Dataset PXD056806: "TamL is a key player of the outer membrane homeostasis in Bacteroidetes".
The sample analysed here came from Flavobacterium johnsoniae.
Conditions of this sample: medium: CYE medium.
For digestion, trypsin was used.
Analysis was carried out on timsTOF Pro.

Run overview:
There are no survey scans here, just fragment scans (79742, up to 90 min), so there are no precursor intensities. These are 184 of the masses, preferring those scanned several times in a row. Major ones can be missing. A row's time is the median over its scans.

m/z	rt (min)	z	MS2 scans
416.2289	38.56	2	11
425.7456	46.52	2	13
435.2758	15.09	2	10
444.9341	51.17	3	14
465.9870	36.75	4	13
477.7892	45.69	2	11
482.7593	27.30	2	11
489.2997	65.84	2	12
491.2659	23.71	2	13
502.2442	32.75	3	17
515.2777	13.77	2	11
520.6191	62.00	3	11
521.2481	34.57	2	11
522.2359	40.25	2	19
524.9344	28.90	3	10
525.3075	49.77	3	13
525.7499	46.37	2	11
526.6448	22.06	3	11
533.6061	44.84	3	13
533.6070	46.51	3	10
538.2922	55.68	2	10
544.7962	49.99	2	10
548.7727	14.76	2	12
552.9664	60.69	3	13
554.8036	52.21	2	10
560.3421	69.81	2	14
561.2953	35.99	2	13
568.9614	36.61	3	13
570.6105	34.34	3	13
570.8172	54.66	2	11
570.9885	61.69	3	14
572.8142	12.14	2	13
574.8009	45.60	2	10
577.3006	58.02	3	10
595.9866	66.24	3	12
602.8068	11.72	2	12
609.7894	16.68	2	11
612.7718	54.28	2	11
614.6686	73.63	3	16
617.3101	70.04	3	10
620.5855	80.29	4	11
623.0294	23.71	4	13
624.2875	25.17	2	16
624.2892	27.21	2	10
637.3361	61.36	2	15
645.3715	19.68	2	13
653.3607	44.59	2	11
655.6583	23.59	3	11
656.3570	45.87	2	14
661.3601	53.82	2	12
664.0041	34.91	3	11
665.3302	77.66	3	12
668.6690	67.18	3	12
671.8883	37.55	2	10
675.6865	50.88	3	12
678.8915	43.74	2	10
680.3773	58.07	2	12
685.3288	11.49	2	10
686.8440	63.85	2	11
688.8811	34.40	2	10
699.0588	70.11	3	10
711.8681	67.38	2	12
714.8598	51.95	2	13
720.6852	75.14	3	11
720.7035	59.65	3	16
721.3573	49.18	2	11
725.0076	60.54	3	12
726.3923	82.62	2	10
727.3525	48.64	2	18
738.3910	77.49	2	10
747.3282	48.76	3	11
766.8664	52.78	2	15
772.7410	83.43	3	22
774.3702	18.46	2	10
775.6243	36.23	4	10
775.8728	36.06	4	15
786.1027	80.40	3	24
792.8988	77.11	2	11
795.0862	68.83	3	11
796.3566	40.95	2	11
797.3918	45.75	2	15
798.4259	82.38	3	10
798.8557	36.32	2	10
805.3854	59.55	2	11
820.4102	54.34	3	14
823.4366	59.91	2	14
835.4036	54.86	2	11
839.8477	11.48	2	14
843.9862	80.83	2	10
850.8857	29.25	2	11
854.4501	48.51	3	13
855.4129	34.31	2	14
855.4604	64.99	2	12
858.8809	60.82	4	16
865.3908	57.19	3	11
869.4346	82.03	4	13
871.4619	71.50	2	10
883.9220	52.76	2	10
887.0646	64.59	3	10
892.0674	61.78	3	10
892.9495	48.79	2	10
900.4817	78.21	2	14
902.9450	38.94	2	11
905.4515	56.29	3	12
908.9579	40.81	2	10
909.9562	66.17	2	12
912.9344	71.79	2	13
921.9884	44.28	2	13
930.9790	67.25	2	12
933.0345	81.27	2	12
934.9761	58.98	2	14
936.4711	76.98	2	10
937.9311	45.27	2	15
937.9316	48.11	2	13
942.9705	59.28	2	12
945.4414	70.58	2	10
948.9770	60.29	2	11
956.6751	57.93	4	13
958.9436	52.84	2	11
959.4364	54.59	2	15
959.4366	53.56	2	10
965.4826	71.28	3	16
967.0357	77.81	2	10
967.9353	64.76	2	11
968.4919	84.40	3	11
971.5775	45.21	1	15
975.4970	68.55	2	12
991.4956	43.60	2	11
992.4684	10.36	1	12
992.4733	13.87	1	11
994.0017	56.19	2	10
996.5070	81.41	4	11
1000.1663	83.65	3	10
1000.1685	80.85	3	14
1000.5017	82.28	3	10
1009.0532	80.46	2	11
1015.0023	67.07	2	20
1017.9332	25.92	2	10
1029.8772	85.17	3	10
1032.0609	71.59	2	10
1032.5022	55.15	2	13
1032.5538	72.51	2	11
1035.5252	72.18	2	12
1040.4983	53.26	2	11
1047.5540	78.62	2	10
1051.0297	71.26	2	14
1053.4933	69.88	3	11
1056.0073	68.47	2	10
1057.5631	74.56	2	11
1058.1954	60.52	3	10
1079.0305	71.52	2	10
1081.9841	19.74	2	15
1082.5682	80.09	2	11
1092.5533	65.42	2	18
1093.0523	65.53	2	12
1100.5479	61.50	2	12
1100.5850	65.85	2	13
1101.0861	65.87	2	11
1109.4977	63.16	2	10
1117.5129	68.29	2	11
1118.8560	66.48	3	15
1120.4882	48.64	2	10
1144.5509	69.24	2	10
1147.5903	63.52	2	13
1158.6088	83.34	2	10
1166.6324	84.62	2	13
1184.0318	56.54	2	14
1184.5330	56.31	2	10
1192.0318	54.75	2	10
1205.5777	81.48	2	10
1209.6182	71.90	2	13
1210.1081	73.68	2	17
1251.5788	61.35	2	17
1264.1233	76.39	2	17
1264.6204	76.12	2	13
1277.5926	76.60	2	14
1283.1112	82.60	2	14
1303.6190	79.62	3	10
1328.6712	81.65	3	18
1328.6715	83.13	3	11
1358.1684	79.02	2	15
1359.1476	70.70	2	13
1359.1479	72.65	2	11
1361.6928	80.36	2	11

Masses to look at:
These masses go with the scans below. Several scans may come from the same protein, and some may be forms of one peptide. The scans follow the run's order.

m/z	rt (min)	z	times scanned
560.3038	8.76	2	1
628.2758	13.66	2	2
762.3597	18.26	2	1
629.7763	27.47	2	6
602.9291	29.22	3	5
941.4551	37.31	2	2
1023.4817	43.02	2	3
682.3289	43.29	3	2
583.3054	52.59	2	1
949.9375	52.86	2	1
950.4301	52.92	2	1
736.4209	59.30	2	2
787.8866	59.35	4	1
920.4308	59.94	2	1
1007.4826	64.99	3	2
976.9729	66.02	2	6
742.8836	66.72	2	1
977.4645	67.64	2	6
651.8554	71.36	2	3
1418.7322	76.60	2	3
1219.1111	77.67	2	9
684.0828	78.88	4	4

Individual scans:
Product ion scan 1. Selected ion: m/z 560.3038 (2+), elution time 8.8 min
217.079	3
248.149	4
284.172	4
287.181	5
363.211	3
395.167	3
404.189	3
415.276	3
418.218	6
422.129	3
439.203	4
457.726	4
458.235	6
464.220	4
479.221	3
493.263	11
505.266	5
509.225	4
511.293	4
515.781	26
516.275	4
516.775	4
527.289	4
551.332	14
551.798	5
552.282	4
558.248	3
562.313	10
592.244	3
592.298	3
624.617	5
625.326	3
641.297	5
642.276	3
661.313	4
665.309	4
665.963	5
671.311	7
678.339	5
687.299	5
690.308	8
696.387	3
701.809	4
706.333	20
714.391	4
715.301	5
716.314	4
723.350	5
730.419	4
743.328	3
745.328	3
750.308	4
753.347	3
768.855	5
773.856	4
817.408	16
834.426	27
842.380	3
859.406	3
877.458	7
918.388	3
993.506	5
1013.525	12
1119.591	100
Fragment assignments:
| m/z | ion |
|---|---|
| 551.332 | y5 |
| 714.391 | y6 |
| 877.458 | y7 |
| 706.333 | b5 |
| 834.426 | b6 |
| 515.781 | b8²⁺ |
| 817.408 | b6-NH3 |
| 457.726 | b7-NH3²⁺ |
| 1013.525 | b8-NH3 |
| 678.339 | a5 |
| 1119.591 | prec |
Sequence: KNYYHKPVA, 0.99
Protein: SusC-like TonB-dependent receptor (Fjoh_0736, A5FLZ8)

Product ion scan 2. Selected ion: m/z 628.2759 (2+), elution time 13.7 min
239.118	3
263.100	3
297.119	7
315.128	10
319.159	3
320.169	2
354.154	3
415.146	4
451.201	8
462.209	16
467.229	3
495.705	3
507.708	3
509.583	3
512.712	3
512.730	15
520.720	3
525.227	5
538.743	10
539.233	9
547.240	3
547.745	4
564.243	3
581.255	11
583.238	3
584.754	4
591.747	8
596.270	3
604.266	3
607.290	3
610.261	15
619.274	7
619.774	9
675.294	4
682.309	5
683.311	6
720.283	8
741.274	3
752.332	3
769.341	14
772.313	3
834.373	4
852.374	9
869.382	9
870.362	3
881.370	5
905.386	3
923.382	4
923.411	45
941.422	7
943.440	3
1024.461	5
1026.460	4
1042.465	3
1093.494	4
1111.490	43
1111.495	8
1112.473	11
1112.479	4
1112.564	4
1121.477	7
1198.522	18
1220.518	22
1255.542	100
Fragment assignments:
| m/z | ion |
|---|---|
| 319.159 | y3 |
| 581.255 | y5 |
| 682.309 | y6 |
| 769.341 | y7 |
| 852.374 | y8 |
| 923.411 | y9 |
| 462.209 | y9²⁺ |
| 1024.461 | y10 |
| 512.730 | y10²⁺ |
| 1111.490 | y11 |
| 1198.522 | y12 |
| 675.294 | b8 |
| 547.240 | y11-H2O²⁺ |
| 315.128 | b4-H2O |
| 772.313 | b9-H2O |
| 619.274 | prec-H2O²⁺ |
| 1255.542 | prec |
| 263.100 | int(DF) |
| 547.745 | y11-H2O²⁺ isotope |
| 619.774 | prec-H2O²⁺ isotope |
Sequence: GSSTAT(-18.01)STDFDGK, 0.85
Protein: SusC-like TonB-dependent receptor (Fjoh_0736, A5FLZ8)

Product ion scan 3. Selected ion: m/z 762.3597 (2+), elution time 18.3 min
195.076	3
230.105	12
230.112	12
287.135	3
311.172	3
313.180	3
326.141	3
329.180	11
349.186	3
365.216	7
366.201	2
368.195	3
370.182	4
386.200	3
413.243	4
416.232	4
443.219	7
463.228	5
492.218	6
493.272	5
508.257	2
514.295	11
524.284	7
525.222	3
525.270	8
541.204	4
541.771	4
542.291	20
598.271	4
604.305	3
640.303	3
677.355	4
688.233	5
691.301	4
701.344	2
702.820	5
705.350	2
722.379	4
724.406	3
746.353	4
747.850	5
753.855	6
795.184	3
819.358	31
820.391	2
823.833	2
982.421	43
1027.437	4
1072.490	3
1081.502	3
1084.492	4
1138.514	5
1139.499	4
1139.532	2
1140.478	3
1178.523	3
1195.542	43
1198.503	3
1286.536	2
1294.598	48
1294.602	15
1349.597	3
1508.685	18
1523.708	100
Fragment assignments:
| m/z | ion |
|---|---|
| 691.301 | y7 |
| 819.358 | y8 |
| 982.421 | y9 |
| 1081.502 | y10 |
| 1138.514 | y11 |
| 1195.542 | y12 |
| 598.271 | y12²⁺ |
| 1294.602 | y13 |
| 230.112 | b2 |
| 329.180 | b3 |
| 386.200 | b4 |
| 443.219 | b5 |
| 542.291 | b6 |
| 705.350 | b7 |
| 1349.597 | b14 |
| 1178.523 | y12-NH3 |
| 702.820 | y14-H2O²⁺ |
| 311.172 | b3-H2O |
| 368.195 | b4-H2O |
| 524.284 | b6-H2O |
| 525.270 | b6-NH3 |
| 514.295 | a6 |
| 753.855 | prec-NH3²⁺ |
| 1523.708 | prec |
Sequence: TQVGGVYQN(-17.03)SSSTGR, 0.60 or TQVGGVYQ(-17.03)NSSSTGR, 0.05
Same sequence; the site is what is uncertain.
Protein: SusC-like TonB-dependent receptor (Fjoh_0736, A5FLZ8), if the peptide is right

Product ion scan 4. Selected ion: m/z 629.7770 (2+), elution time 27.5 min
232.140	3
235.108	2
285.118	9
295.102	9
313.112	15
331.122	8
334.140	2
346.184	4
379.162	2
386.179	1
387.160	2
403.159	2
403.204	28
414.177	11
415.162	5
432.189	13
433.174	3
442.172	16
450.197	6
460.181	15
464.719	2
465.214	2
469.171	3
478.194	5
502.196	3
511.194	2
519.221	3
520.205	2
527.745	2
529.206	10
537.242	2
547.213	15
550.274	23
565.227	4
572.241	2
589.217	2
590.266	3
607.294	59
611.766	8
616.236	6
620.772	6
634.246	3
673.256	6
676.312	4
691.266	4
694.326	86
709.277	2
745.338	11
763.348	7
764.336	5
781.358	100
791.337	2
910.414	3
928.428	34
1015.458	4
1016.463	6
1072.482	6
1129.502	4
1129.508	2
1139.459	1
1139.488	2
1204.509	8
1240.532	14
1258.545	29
Fragment assignments:
| m/z | ion |
|---|---|
| 232.140 | y2 |
| 346.184 | y3 |
| 403.204 | y4 |
| 550.274 | y5 |
| 607.294 | y6 |
| 694.326 | y7 |
| 781.358 | y8 |
| 928.428 | y9 |
| 464.719 | y9²⁺ |
| 1015.458 | y10 |
| 1072.482 | y11 |
| 1129.502 | y12 |
| 331.122 | b4 |
| 478.194 | b5 |
| 565.227 | b6 |
| 709.277 | b8 |
| 386.179 | y4-NH3 |
| 590.266 | y6-NH3 |
| 676.312 | y7-H2O |
| 763.348 | y8-H2O |
| 764.336 | y8-NH3 |
| 910.414 | y9-H2O |
| 313.112 | b4-H2O |
| 460.181 | b5-H2O |
| 547.213 | b6-H2O |
| 634.246 | b7-H2O |
| 691.266 | b8-H2O |
| 450.197 | a5 |
| 620.772 | prec-H2O²⁺ |
| 1258.545 | prec |
| 235.108 | int(SF) |
| 379.162 | int(GSFS) |
Sequence: EGGSFSSGFGNGR, 0.99
Protein: SusC-like TonB-dependent receptor (Fjoh_0736, A5FLZ8)

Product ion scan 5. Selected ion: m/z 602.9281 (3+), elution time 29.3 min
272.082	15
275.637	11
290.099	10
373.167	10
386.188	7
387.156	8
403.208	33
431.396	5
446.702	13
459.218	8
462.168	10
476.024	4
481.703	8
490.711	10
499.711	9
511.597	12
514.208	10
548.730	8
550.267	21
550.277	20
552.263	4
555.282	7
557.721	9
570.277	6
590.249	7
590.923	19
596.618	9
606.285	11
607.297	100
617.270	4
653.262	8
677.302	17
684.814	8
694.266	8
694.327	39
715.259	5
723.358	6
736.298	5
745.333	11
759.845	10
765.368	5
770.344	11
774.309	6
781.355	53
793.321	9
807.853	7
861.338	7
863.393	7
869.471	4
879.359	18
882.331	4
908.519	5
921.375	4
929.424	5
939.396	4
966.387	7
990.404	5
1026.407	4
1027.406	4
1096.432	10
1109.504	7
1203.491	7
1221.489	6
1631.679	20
Against scan 4, this peptide measures about 548.22 Da heavier. Recurring here: that scan's y4, y5, y6, y7 and y8. Shifted by that mass: scan 4's b4 to 879.359 (b9 here), b5 to 1026.407 (b10 here).
Fragment assignments:
| m/z | ion |
|---|---|
| 403.208 | y4 |
| 550.277 | y5 |
| 275.637 | y5²⁺ |
| 607.297 | y6 |
| 694.327 | y7 |
| 781.355 | y8 |
| 290.099 | b3 |
| 879.359 | b9 |
| 1026.407 | b10 |
| 677.302 | y7-NH3 |
| 499.711 | y10-NH3²⁺ |
| 684.814 | y14-H2O²⁺ |
| 807.853 | y16-H2O²⁺ |
| 774.309 | b8-H2O |
| 861.338 | b9-H2O |
| 1096.432 | b11-NH3 |
| 694.266 | b14-NH3²⁺ |
| 1027.406 | b10 isotope |
Sequence: SSDMKEGGSFSSGFGNGR, 0.90
Protein: SusC-like TonB-dependent receptor (Fjoh_0736, A5FLZ8)

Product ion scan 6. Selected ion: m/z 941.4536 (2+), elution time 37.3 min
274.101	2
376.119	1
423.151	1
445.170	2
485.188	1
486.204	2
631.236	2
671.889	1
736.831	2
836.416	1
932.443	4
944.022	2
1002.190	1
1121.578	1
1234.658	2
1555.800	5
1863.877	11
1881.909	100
Fragment assignments:
| m/z | ion |
|---|---|
| 1121.578 | y9 |
| 1234.658 | y10 |
| 1555.800 | y13 |
| 631.236 | b6-NH3 |
| 932.443 | prec-H2O²⁺ |
| 1881.909 | prec |
Sequence: NPDTGYLNGEQYNIRK, 0.60
Protein: SusC-like TonB-dependent receptor (Fjoh_0736, A5FLZ8), if the peptide is right

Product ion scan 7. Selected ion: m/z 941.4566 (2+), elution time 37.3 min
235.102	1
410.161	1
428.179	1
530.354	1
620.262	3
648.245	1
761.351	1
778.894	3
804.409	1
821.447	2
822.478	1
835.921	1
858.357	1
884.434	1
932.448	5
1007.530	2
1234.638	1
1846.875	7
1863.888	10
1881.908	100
Fragment assignments:
| m/z | ion |
|---|---|
| 821.447 | y6 |
| 1007.530 | y8 |
| 1234.638 | y10 |
| 835.921 | y14²⁺ |
| 884.434 | y15²⁺ |
| 428.179 | b4 |
| 761.351 | b7 |
| 410.161 | b4-H2O |
| 858.357 | b8-NH3 |
| 932.448 | prec-H2O²⁺ |
| 1881.908 | prec |
Sequence: NPDTGYLNGEQYNIRK, 0.90
Protein: SusC-like TonB-dependent receptor (Fjoh_0736, A5FLZ8)

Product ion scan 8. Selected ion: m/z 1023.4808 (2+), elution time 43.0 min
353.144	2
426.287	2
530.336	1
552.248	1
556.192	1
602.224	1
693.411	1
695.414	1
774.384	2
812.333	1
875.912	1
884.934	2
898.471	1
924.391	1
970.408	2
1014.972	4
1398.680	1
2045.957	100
Fragment assignments:
| m/z | ion |
|---|---|
| 530.336 | y4 |
| 693.411 | y5 |
| 1398.680 | y11 |
| 884.934 | y15²⁺ |
| 875.912 | y15-H2O²⁺ |
| 1014.972 | prec-NH3²⁺ |
| 2045.957 | prec |
Sequence: YNPDTGYLN(+0.98)GEQYNIRK, 0.45 or YNPDTGYLNGEQ(+0.98)YNIRK, 0.15
Same sequence; the site is what is uncertain.
Protein: SusC-like TonB-dependent receptor (Fjoh_0736, A5FLZ8), if the peptide is right

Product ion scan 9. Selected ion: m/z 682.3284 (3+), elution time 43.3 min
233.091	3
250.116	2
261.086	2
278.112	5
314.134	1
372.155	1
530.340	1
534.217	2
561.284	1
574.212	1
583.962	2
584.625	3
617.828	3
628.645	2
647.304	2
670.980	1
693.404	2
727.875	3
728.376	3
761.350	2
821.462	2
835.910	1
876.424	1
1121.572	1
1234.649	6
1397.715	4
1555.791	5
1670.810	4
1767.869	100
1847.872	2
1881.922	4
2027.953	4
Relative to scan 7, the neutral mass is about 163.06 Da heavier. The peaks in common include scan 7's y6, y10 and y14²⁺.
Fragment assignments:
| m/z | ion |
|---|---|
| 530.340 | y4 |
| 693.404 | y5 |
| 821.462 | y6 |
| 1121.572 | y9 |
| 561.284 | y9²⁺ |
| 1234.649 | y10 |
| 617.828 | y10²⁺ |
| 1397.715 | y11 |
| 727.875 | y12²⁺ |
| 1555.791 | y13 |
| 1670.810 | y14 |
| 835.910 | y14²⁺ |
| 1767.869 | y15 |
| 1881.922 | y16 |
| 278.112 | b2 |
| 261.086 | b2-NH3 |
| 574.212 | b5-NH3 |
| 250.116 | a2 |
| 314.134 | int(PDT) |
| 534.217 | int(PDTGY) |
| 647.304 | int(PDTGYL) |
| 728.376 | y12²⁺ isotope |
Sequence: YNPDTGYLNGEQYNIRK, 0.99
Protein: SusC-like TonB-dependent receptor (Fjoh_0736, A5FLZ8)

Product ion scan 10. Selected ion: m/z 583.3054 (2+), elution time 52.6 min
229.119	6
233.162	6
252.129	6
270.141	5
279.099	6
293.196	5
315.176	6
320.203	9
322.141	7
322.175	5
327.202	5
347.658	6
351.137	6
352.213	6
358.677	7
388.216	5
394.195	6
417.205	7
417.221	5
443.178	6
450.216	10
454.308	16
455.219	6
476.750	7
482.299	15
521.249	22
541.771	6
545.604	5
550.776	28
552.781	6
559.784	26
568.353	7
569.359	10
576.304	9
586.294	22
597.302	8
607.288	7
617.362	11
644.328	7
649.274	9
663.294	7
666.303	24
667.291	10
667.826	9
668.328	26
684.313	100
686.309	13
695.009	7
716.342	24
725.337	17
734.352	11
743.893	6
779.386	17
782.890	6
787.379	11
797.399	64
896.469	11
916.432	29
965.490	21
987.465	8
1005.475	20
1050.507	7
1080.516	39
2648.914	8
Fragment assignments:
| m/z | ion |
|---|---|
| 450.216 | y4 |
| 521.249 | y5 |
| 684.313 | y6 |
| 797.399 | y7 |
| 896.469 | y8 |
| 965.490 | y9 |
| 270.141 | b3 |
| 482.299 | b5 |
| 666.303 | y6-H2O |
| 667.291 | y6-NH3 |
| 779.386 | y7-H2O |
| 322.141 | int(YAS) |
Sequence: LSS(-18.01)VLYASMGR, 0.85
Protein: SusC-like TonB-dependent receptor (Fjoh_0736, A5FLZ8)

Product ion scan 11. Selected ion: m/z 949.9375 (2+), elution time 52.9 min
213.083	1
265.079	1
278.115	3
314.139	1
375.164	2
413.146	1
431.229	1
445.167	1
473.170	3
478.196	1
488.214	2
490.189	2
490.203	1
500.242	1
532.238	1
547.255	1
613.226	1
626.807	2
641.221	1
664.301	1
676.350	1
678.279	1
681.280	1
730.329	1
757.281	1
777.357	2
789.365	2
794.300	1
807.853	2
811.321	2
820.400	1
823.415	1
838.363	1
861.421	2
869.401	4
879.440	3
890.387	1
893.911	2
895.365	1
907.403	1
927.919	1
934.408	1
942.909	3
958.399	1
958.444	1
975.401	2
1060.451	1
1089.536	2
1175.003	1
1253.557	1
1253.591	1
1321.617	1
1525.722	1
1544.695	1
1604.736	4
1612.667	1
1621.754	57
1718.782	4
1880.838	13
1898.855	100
Fragment assignments:
| m/z | ion |
|---|---|
| 861.421 | y7 |
| 1621.754 | y14 |
| 278.115 | b2 |
| 375.164 | b3 |
| 490.189 | b4 |
| 811.321 | b7 |
| 676.350 | y5-NH3 |
| 958.444 | y8-NH3 |
| 1604.736 | y14-NH3 |
| 1718.782 | y15-NH3 |
| 473.170 | b4-NH3 |
| 794.300 | b7-NH3 |
| 1898.855 | prec |
Sequence: YNPDTGYLNGE(-18.01)QYNIR, 0.35
Protein: SusC-like TonB-dependent receptor (Fjoh_0736, A5FLZ8), if the peptide is right

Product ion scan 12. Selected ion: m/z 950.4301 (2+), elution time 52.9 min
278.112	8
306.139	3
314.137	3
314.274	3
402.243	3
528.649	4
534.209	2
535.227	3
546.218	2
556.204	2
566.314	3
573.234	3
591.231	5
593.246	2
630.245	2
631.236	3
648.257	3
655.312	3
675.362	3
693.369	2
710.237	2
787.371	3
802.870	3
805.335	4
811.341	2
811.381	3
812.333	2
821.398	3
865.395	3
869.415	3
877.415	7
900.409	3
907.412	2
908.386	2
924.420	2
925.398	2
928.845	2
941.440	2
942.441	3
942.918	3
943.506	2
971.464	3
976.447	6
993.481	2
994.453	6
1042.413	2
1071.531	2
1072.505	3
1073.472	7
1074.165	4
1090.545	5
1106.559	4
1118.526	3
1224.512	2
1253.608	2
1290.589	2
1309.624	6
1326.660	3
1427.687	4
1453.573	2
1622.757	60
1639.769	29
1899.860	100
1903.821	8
Fragment assignments:
| m/z | ion |
|---|---|
| 402.243 | y3 |
| 693.369 | y5 |
| 976.447 | y8 |
| 1309.624 | y11 |
| 655.312 | y11²⁺ |
| 1622.757 | y14 |
| 278.112 | b2 |
| 591.231 | b5 |
| 648.257 | b6 |
| 811.341 | b7 |
| 924.420 | b8 |
| 1071.531 | y9-H2O |
| 1072.505 | y9-NH3 |
| 802.870 | y14-H2O²⁺ |
| 573.234 | b5-H2O |
| 630.245 | b6-H2O |
| 631.236 | b6-NH3 |
| 941.440 | prec-H2O²⁺ |
| 1899.860 | prec |
| 314.137 | int(PDT) |
Sequence: YNPDTGYLN(-17.03)GEQYNIR, 0.25 or YNPDTGYLNGEQ(-17.03)YNIR, 0.05
Same sequence; the site is what is uncertain.
Protein: SusC-like TonB-dependent receptor (Fjoh_0736, A5FLZ8), if the peptide is right

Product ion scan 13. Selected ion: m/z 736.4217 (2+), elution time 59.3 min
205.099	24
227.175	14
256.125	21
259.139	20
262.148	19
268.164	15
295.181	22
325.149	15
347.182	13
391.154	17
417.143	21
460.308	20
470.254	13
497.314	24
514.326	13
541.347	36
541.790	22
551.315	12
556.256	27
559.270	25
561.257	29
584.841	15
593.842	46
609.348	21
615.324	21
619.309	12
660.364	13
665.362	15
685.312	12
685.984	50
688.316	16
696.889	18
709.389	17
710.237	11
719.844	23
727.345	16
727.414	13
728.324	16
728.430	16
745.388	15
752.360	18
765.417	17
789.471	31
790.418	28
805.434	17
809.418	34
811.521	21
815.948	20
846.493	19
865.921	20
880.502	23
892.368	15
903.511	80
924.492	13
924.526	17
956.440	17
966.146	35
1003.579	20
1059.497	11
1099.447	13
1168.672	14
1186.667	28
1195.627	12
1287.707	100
Fragment assignments:
| m/z | ion |
|---|---|
| 460.308 | y4 |
| 789.471 | y7 |
| 846.493 | y8 |
| 903.511 | y9 |
| 1186.667 | y12 |
| 593.842 | y12²⁺ |
| 1287.707 | y13 |
| 470.254 | b5 |
| 1168.672 | y12-H2O |
| 584.841 | y12-H2O²⁺ |
| 268.164 | b3-H2O |
| 551.315 | b6-H2O |
| 665.362 | b8-H2O |
| 727.414 | prec-H2O²⁺ |
Sequence: LATPSVGGTIN(+0.98)IVTK, 0.95
Protein: SusC-like TonB-dependent receptor (Fjoh_0736, A5FLZ8)

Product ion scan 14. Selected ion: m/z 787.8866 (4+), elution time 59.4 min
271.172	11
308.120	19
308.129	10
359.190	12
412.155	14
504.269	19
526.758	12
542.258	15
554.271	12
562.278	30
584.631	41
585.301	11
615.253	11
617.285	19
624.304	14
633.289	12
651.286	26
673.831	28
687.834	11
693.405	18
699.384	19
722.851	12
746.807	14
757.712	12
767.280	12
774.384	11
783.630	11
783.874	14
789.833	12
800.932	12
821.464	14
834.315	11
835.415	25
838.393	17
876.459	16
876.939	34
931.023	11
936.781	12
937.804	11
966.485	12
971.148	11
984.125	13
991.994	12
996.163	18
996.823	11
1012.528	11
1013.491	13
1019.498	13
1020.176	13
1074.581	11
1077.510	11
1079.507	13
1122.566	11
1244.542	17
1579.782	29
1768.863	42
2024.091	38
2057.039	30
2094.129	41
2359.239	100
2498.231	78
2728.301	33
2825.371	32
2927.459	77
Fragment assignments:
| m/z | ion |
|---|---|
| 693.405 | y5 |
| 821.464 | y6 |
| 504.269 | y8²⁺ |
| 1122.566 | y9 |
| 1768.863 | y15 |
| 2498.231 | y21 |
| 2728.301 | y23 |
| 308.120 | b3 |
| 651.286 | b6 |
| 633.289 | b6-H2O |
| 838.393 | b15-H2O²⁺ |
| 783.630 | prec-NH3⁴⁺ |
| 783.874 | prec-NH3⁴⁺ isotope |
Sequence: YGSLTEPNIKYNPDTGYLN(+0.98)GEQYNIRK, 0.90
Protein: SusC-like TonB-dependent receptor (Fjoh_0736, A5FLZ8)

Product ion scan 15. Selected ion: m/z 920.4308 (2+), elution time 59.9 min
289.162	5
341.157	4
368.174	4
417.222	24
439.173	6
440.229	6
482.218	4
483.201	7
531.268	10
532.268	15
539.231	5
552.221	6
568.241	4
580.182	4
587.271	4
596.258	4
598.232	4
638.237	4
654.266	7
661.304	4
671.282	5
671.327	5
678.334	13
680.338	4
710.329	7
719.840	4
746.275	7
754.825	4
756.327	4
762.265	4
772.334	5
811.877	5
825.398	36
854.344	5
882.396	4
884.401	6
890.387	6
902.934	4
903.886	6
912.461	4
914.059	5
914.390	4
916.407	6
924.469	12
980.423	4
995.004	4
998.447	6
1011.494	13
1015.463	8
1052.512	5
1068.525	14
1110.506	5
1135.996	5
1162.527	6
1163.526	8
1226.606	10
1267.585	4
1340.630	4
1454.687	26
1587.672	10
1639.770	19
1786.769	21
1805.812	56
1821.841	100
Fragment assignments:
| m/z | ion |
|---|---|
| 289.162 | y2 |
| 417.222 | y4 |
| 531.268 | y5 |
| 678.334 | y6 |
| 825.398 | y7 |
| 924.469 | y8 |
| 1011.494 | y9 |
| 1068.525 | y10 |
| 1226.606 | y12 |
| 1340.630 | y13 |
| 1454.687 | y14 |
| 671.282 | b6 |
| 772.334 | b7 |
| 916.407 | b9 |
| 1015.463 | b10 |
| 1162.527 | b11 |
| 661.304 | y6-NH3 |
| 811.877 | y15-H2O²⁺ |
| 368.174 | b3-H2O |
| 482.218 | b4-H2O |
| 483.201 | b4-NH3 |
| 596.258 | b5-H2O |
| 654.266 | b6-NH3 |
| 998.447 | b10-NH3 |
| 1163.526 | b11 isotope |
Sequence: QAWNNGTGSVFFNGANR, 0.99
Protein: SusC-like TonB-dependent receptor (Fjoh_0736, A5FLZ8)

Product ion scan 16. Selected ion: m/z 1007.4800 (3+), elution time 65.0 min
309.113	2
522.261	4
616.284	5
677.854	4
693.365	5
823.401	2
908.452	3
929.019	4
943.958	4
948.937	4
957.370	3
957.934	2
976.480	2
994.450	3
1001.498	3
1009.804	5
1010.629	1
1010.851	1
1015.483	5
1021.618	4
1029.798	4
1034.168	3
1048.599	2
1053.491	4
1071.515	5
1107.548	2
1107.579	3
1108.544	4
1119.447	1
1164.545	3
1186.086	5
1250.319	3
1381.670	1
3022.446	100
Fragment assignments:
| m/z | ion |
|---|---|
| 693.365 | y5 |
| 994.450 | y8 |
| 1107.548 | y9 |
| 522.261 | b5 |
| 1071.515 | b19²⁺ |
| 1164.545 | b21²⁺ |
| 948.937 | b17-NH3²⁺ |
| 1001.498 | prec-H2O³⁺ |
Sequence: YGSLTEPNIKYNPDTGYLN(+0.98)GEQYNIR, 0.45 or YGSLTEPN(+0.98)IKYNPDTGYLNGEQYNIR, 0.05
Same sequence; the site is what is uncertain.
Protein: SusC-like TonB-dependent receptor (Fjoh_0736, A5FLZ8), if the peptide is right

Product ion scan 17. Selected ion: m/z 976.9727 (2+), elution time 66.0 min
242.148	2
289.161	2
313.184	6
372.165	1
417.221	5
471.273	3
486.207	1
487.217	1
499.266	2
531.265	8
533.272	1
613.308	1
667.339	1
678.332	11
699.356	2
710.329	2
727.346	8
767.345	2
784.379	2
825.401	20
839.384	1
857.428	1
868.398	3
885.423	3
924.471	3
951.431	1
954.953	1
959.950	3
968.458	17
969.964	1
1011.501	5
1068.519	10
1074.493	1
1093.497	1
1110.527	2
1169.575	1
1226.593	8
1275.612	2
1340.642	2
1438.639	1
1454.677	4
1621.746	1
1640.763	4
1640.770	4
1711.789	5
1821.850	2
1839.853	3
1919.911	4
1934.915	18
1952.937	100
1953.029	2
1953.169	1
Compared with scan 15, the neutral mass is about 113.08 Da heavier. Shared peaks include scan 15's y6, y7, y8, y9, y10, y12, y13 and y14. Moved by the same mass: that scan's b6 to 784.379 (b7 here), b7 to 885.423 (b8 here), b11 to 1275.612 (b12 here).
Fragment assignments:
| m/z | ion |
|---|---|
| 289.161 | y2 |
| 417.221 | y4 |
| 531.265 | y5 |
| 678.332 | y6 |
| 825.401 | y7 |
| 924.471 | y8 |
| 1011.501 | y9 |
| 1068.519 | y10 |
| 1169.575 | y11 |
| 1226.593 | y12 |
| 1340.642 | y13 |
| 1454.677 | y14 |
| 1640.763 | y15 |
| 1711.789 | y16 |
| 1839.853 | y17 |
| 242.148 | b2 |
| 313.184 | b3 |
| 499.266 | b4 |
| 613.308 | b5 |
| 727.346 | b6 |
| 784.379 | b7 |
| 885.423 | b8 |
| 1275.612 | b12 |
| 1821.850 | y17-H2O |
| 710.329 | b6-NH3 |
| 767.345 | b7-NH3 |
| 868.398 | b8-NH3 |
| 1110.527 | b11-H2O |
| 471.273 | a4 |
| 699.356 | a6 |
| 857.428 | a8 |
| 968.458 | prec-NH3²⁺ |
| 1952.937 | prec |
| 372.165 | int(AWN) |
| 486.207 | int(AWNN) |
Sequence: IQAWNNGTGSVFFNGANR, 0.99
Protein: SusC-like TonB-dependent receptor (Fjoh_0736, A5FLZ8)

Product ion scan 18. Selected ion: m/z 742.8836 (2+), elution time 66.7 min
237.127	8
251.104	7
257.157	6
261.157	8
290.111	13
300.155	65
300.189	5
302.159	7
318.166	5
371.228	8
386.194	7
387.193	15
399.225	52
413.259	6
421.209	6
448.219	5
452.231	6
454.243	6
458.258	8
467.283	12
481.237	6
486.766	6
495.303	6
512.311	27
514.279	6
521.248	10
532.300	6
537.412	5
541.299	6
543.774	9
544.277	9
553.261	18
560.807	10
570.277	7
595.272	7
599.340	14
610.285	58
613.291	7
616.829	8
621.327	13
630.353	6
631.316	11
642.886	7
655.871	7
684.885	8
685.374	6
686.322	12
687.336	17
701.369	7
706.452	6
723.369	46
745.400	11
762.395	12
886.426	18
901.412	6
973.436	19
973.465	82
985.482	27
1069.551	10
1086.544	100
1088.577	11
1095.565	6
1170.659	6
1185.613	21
Fragment assignments:
| m/z | ion |
|---|---|
| 261.157 | y2 |
| 553.261 | y4 |
| 610.285 | y5 |
| 723.369 | y6 |
| 886.426 | y7 |
| 973.465 | y8 |
| 1086.544 | y9 |
| 543.774 | y9²⁺ |
| 1185.613 | y10 |
| 300.155 | b3 |
| 399.225 | b4 |
| 512.311 | b5 |
| 599.340 | b6 |
| 762.395 | b7 |
| 1095.565 | b10 |
| 371.228 | a4 |
| 251.104 | int(SY) |
| 300.189 | int(VIS) |
| 421.209 | int(SYLG) |
| 544.277 | y9²⁺ isotope |
Sequence: GEIVISYLGYENK, 0.99
Protein: SusC-like TonB-dependent receptor (Fjoh_0736, A5FLZ8)

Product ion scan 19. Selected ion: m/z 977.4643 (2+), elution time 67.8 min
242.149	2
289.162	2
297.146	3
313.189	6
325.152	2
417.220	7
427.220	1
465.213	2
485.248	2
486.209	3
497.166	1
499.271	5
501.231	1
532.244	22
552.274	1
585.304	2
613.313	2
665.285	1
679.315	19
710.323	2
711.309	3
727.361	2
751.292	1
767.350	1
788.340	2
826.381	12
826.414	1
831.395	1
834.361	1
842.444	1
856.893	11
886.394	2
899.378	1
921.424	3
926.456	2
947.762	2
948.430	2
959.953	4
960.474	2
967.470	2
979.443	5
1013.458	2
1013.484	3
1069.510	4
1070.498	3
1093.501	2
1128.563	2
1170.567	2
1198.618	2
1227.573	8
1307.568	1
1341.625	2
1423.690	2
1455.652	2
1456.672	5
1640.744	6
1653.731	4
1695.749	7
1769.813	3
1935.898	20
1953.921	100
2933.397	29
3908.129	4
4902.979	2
Compared with scan 17, the neutral mass is about 0.98 Da heavier. The peaks in common include that scan's b2, b3, b4, b5, b6, y2 and y4. Shifted by that mass: that scan's y5 to 532.244, y6 to 679.315, y7 to 826.381, y10 to 1069.510, y11 to 1170.567.
Fragment assignments:
| m/z | ion |
|---|---|
| 289.162 | y2 |
| 417.220 | y4 |
| 532.244 | y5 |
| 679.315 | y6 |
| 826.381 | y7 |
| 1069.510 | y10 |
| 1170.567 | y11 |
| 1227.573 | y12 |
| 1341.625 | y13 |
| 1455.652 | y14 |
| 856.893 | y16²⁺ |
| 242.149 | b2 |
| 313.189 | b3 |
| 499.271 | b4 |
| 613.313 | b5 |
| 727.361 | b6 |
| 1128.563 | b11 |
| 1695.749 | y16-NH3 |
| 710.323 | b6-NH3 |
| 767.350 | b7-NH3 |
| 1953.921 | prec |
| 486.209 | int(AWNN) |
Sequence: IQAWNNGTGSVFFN(+0.98)GANR, 0.99
Protein: SusC-like TonB-dependent receptor (Fjoh_0736, A5FLZ8)

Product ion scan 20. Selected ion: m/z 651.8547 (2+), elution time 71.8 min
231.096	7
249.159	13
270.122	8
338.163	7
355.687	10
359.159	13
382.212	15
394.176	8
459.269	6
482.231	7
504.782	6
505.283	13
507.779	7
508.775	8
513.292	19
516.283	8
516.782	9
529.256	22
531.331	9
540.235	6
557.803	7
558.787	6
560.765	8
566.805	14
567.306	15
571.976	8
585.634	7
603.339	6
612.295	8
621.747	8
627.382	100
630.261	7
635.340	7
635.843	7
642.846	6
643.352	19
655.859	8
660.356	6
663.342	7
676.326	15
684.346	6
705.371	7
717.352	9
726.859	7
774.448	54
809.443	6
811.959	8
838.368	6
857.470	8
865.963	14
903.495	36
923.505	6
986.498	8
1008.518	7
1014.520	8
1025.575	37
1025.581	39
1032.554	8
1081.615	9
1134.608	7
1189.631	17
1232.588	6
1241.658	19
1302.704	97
Fragment assignments:
| m/z | ion |
|---|---|
| 627.382 | y5 |
| 774.448 | y6 |
| 903.495 | y7 |
| 516.283 | y8²⁺ |
| 566.805 | y9²⁺ |
| 1189.631 | y10 |
| 529.256 | b5 |
| 676.326 | b6 |
| 1014.520 | y8-NH3 |
| 557.803 | y9-H2O²⁺ |
| 382.212 | b4-H2O |
| 642.846 | prec-H2O²⁺ |
| 643.352 | prec-NH3²⁺ |
| 1302.704 | prec |
| 359.159 | int(TQE) |
| 516.782 | y8²⁺ isotope |
| 567.306 | y9²⁺ isotope |
Sequence: LGTQEFPEILR, 0.99
Protein: SusC-like TonB-dependent receptor (Fjoh_0736, A5FLZ8)

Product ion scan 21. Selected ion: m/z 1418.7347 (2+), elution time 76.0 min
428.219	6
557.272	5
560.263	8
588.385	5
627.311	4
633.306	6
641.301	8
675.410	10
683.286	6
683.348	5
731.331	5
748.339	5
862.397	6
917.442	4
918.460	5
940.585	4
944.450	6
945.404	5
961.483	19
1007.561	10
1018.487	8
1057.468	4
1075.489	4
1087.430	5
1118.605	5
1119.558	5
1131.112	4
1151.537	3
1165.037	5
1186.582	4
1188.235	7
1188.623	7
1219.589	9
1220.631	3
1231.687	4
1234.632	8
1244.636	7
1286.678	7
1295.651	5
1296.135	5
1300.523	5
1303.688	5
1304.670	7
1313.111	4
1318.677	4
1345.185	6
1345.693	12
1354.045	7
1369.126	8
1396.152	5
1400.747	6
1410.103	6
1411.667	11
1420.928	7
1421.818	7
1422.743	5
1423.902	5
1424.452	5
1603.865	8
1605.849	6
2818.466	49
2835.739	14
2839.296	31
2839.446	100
Fragment assignments: -
Sequence: no confident match

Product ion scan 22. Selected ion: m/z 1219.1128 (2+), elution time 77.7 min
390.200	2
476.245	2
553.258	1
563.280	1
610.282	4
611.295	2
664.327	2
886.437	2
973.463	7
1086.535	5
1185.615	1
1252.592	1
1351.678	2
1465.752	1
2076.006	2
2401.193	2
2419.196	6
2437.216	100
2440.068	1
Against scan 18, this peptide measures about 952.46 Da heavier. Shared peaks include scan 18's y4, y5, y7, y8, y9 and y10. Moved by the same mass: scan 18's b3 to 1252.592 (b12 here), b4 to 1351.678 (b13 here).
Fragment assignments:
| m/z | ion |
|---|---|
| 390.200 | y3 |
| 553.258 | y4 |
| 610.282 | y5 |
| 886.437 | y7 |
| 973.463 | y8 |
| 1086.535 | y9 |
| 1185.615 | y10 |
| 2076.006 | y19 |
| 476.245 | b4 |
| 563.280 | b5 |
| 664.327 | b6 |
| 1252.592 | b12 |
| 1351.678 | b13 |
| 2437.216 | prec |
Sequence: FTLNSTTSTGEIVISYLGYENK, 0.99
Protein: SusC-like TonB-dependent receptor (Fjoh_0736, A5FLZ8)

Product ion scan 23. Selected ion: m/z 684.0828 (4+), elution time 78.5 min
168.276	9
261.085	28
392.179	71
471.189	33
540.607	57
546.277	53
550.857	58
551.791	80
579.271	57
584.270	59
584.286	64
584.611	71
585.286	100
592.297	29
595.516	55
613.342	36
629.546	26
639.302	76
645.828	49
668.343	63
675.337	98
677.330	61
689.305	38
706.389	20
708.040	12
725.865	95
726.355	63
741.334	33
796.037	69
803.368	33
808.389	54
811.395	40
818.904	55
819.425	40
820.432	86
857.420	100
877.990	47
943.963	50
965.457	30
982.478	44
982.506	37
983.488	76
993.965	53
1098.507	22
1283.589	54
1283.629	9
Fragment assignments:
| m/z | ion |
|---|---|
| 592.297 | y5 |
| 819.425 | y7 |
| 982.478 | y8 |
| 1283.589 | y10 |
| 551.791 | b9²⁺ |
| 725.865 | b12²⁺ |
| 818.904 | b13²⁺ |
| 546.277 | b13³⁺ |
| 584.611 | b14³⁺ |
| 965.457 | y8-NH3 |
| 689.305 | b5-H2O |
Sequence: KN(+0.98)YYHKPVASFNWDYNINETTK, 0.55 or KNYYHKPVASFN(+0.98)WDYNINETTK, 0.10
Same sequence; the site is what is uncertain.
Protein: SusC-like TonB-dependent receptor (Fjoh_0736, A5FLZ8), if the peptide is right

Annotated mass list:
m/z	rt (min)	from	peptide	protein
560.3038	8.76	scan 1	KNYYHKPVA	SusC-like TonB-dependent receptor (A5FLZ8)
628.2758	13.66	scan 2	GSSTAT(-18.01)STDFDGK	SusC-like TonB-dependent receptor (A5FLZ8)
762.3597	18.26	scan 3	TQVGGVYQN(-17.03)SSSTGR (uncertain)	SusC-like TonB-dependent receptor (A5FLZ8), if the peptide is right
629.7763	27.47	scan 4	EGGSFSSGFGNGR	SusC-like TonB-dependent receptor (A5FLZ8)
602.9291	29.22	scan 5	SSDMKEGGSFSSGFGNGR	SusC-like TonB-dependent receptor (A5FLZ8)
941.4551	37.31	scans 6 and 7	NPDTGYLNGEQYNIRK	SusC-like TonB-dependent receptor (A5FLZ8)
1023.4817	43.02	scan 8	YNPDTGYLN(+0.98)GEQYNIRK (only a guess)	SusC-like TonB-dependent receptor (A5FLZ8), if the peptide is right
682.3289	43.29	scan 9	YNPDTGYLNGEQYNIRK	SusC-like TonB-dependent receptor (A5FLZ8)
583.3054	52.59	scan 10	LSS(-18.01)VLYASMGR	SusC-like TonB-dependent receptor (A5FLZ8)
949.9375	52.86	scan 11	YNPDTGYLNGE(-18.01)QYNIR (only a guess)	SusC-like TonB-dependent receptor (A5FLZ8), if the peptide is right
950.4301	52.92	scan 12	YNPDTGYLN(-17.03)GEQYNIR (only a guess)	SusC-like TonB-dependent receptor (A5FLZ8), if the peptide is right
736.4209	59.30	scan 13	LATPSVGGTIN(+0.98)IVTK	SusC-like TonB-dependent receptor (A5FLZ8)
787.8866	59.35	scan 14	YGSLTEPNIKYNPDTGYLN(+0.98)GEQYNIRK	SusC-like TonB-dependent receptor (A5FLZ8)
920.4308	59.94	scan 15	QAWNNGTGSVFFNGANR	SusC-like TonB-dependent receptor (A5FLZ8)
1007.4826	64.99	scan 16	YGSLTEPNIKYNPDTGYLN(+0.98)GEQYNIR (only a guess)	SusC-like TonB-dependent receptor (A5FLZ8), if the peptide is right
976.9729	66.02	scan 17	IQAWNNGTGSVFFNGANR	SusC-like TonB-dependent receptor (A5FLZ8)
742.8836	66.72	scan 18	GEIVISYLGYENK	SusC-like TonB-dependent receptor (A5FLZ8)
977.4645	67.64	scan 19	IQAWNNGTGSVFFN(+0.98)GANR	SusC-like TonB-dependent receptor (A5FLZ8)
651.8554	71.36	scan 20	LGTQEFPEILR	SusC-like TonB-dependent receptor (A5FLZ8)
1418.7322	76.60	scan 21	unknown	-
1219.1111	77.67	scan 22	FTLNSTTSTGEIVISYLGYENK	SusC-like TonB-dependent receptor (A5FLZ8)
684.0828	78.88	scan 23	KN(+0.98)YYHKPVASFNWDYNINETTK (uncertain)	SusC-like TonB-dependent receptor (A5FLZ8), if the peptide is right

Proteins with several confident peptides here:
- Scans 1, 2, 4, 5, 7, 9, 10, 13, 14, 15, 17, 18, 19, 20 and 22: 14 peptides of SusC-like TonB-dependent receptor (Fjoh_0736, A5FLZ8). These scans cover residues 46-80, 139-149, 221-253, 336-370, 384-394 and 426-443 of its 942 residues. Scans 3, 6, 8, 11, 12, 16 and 23 may belong here too.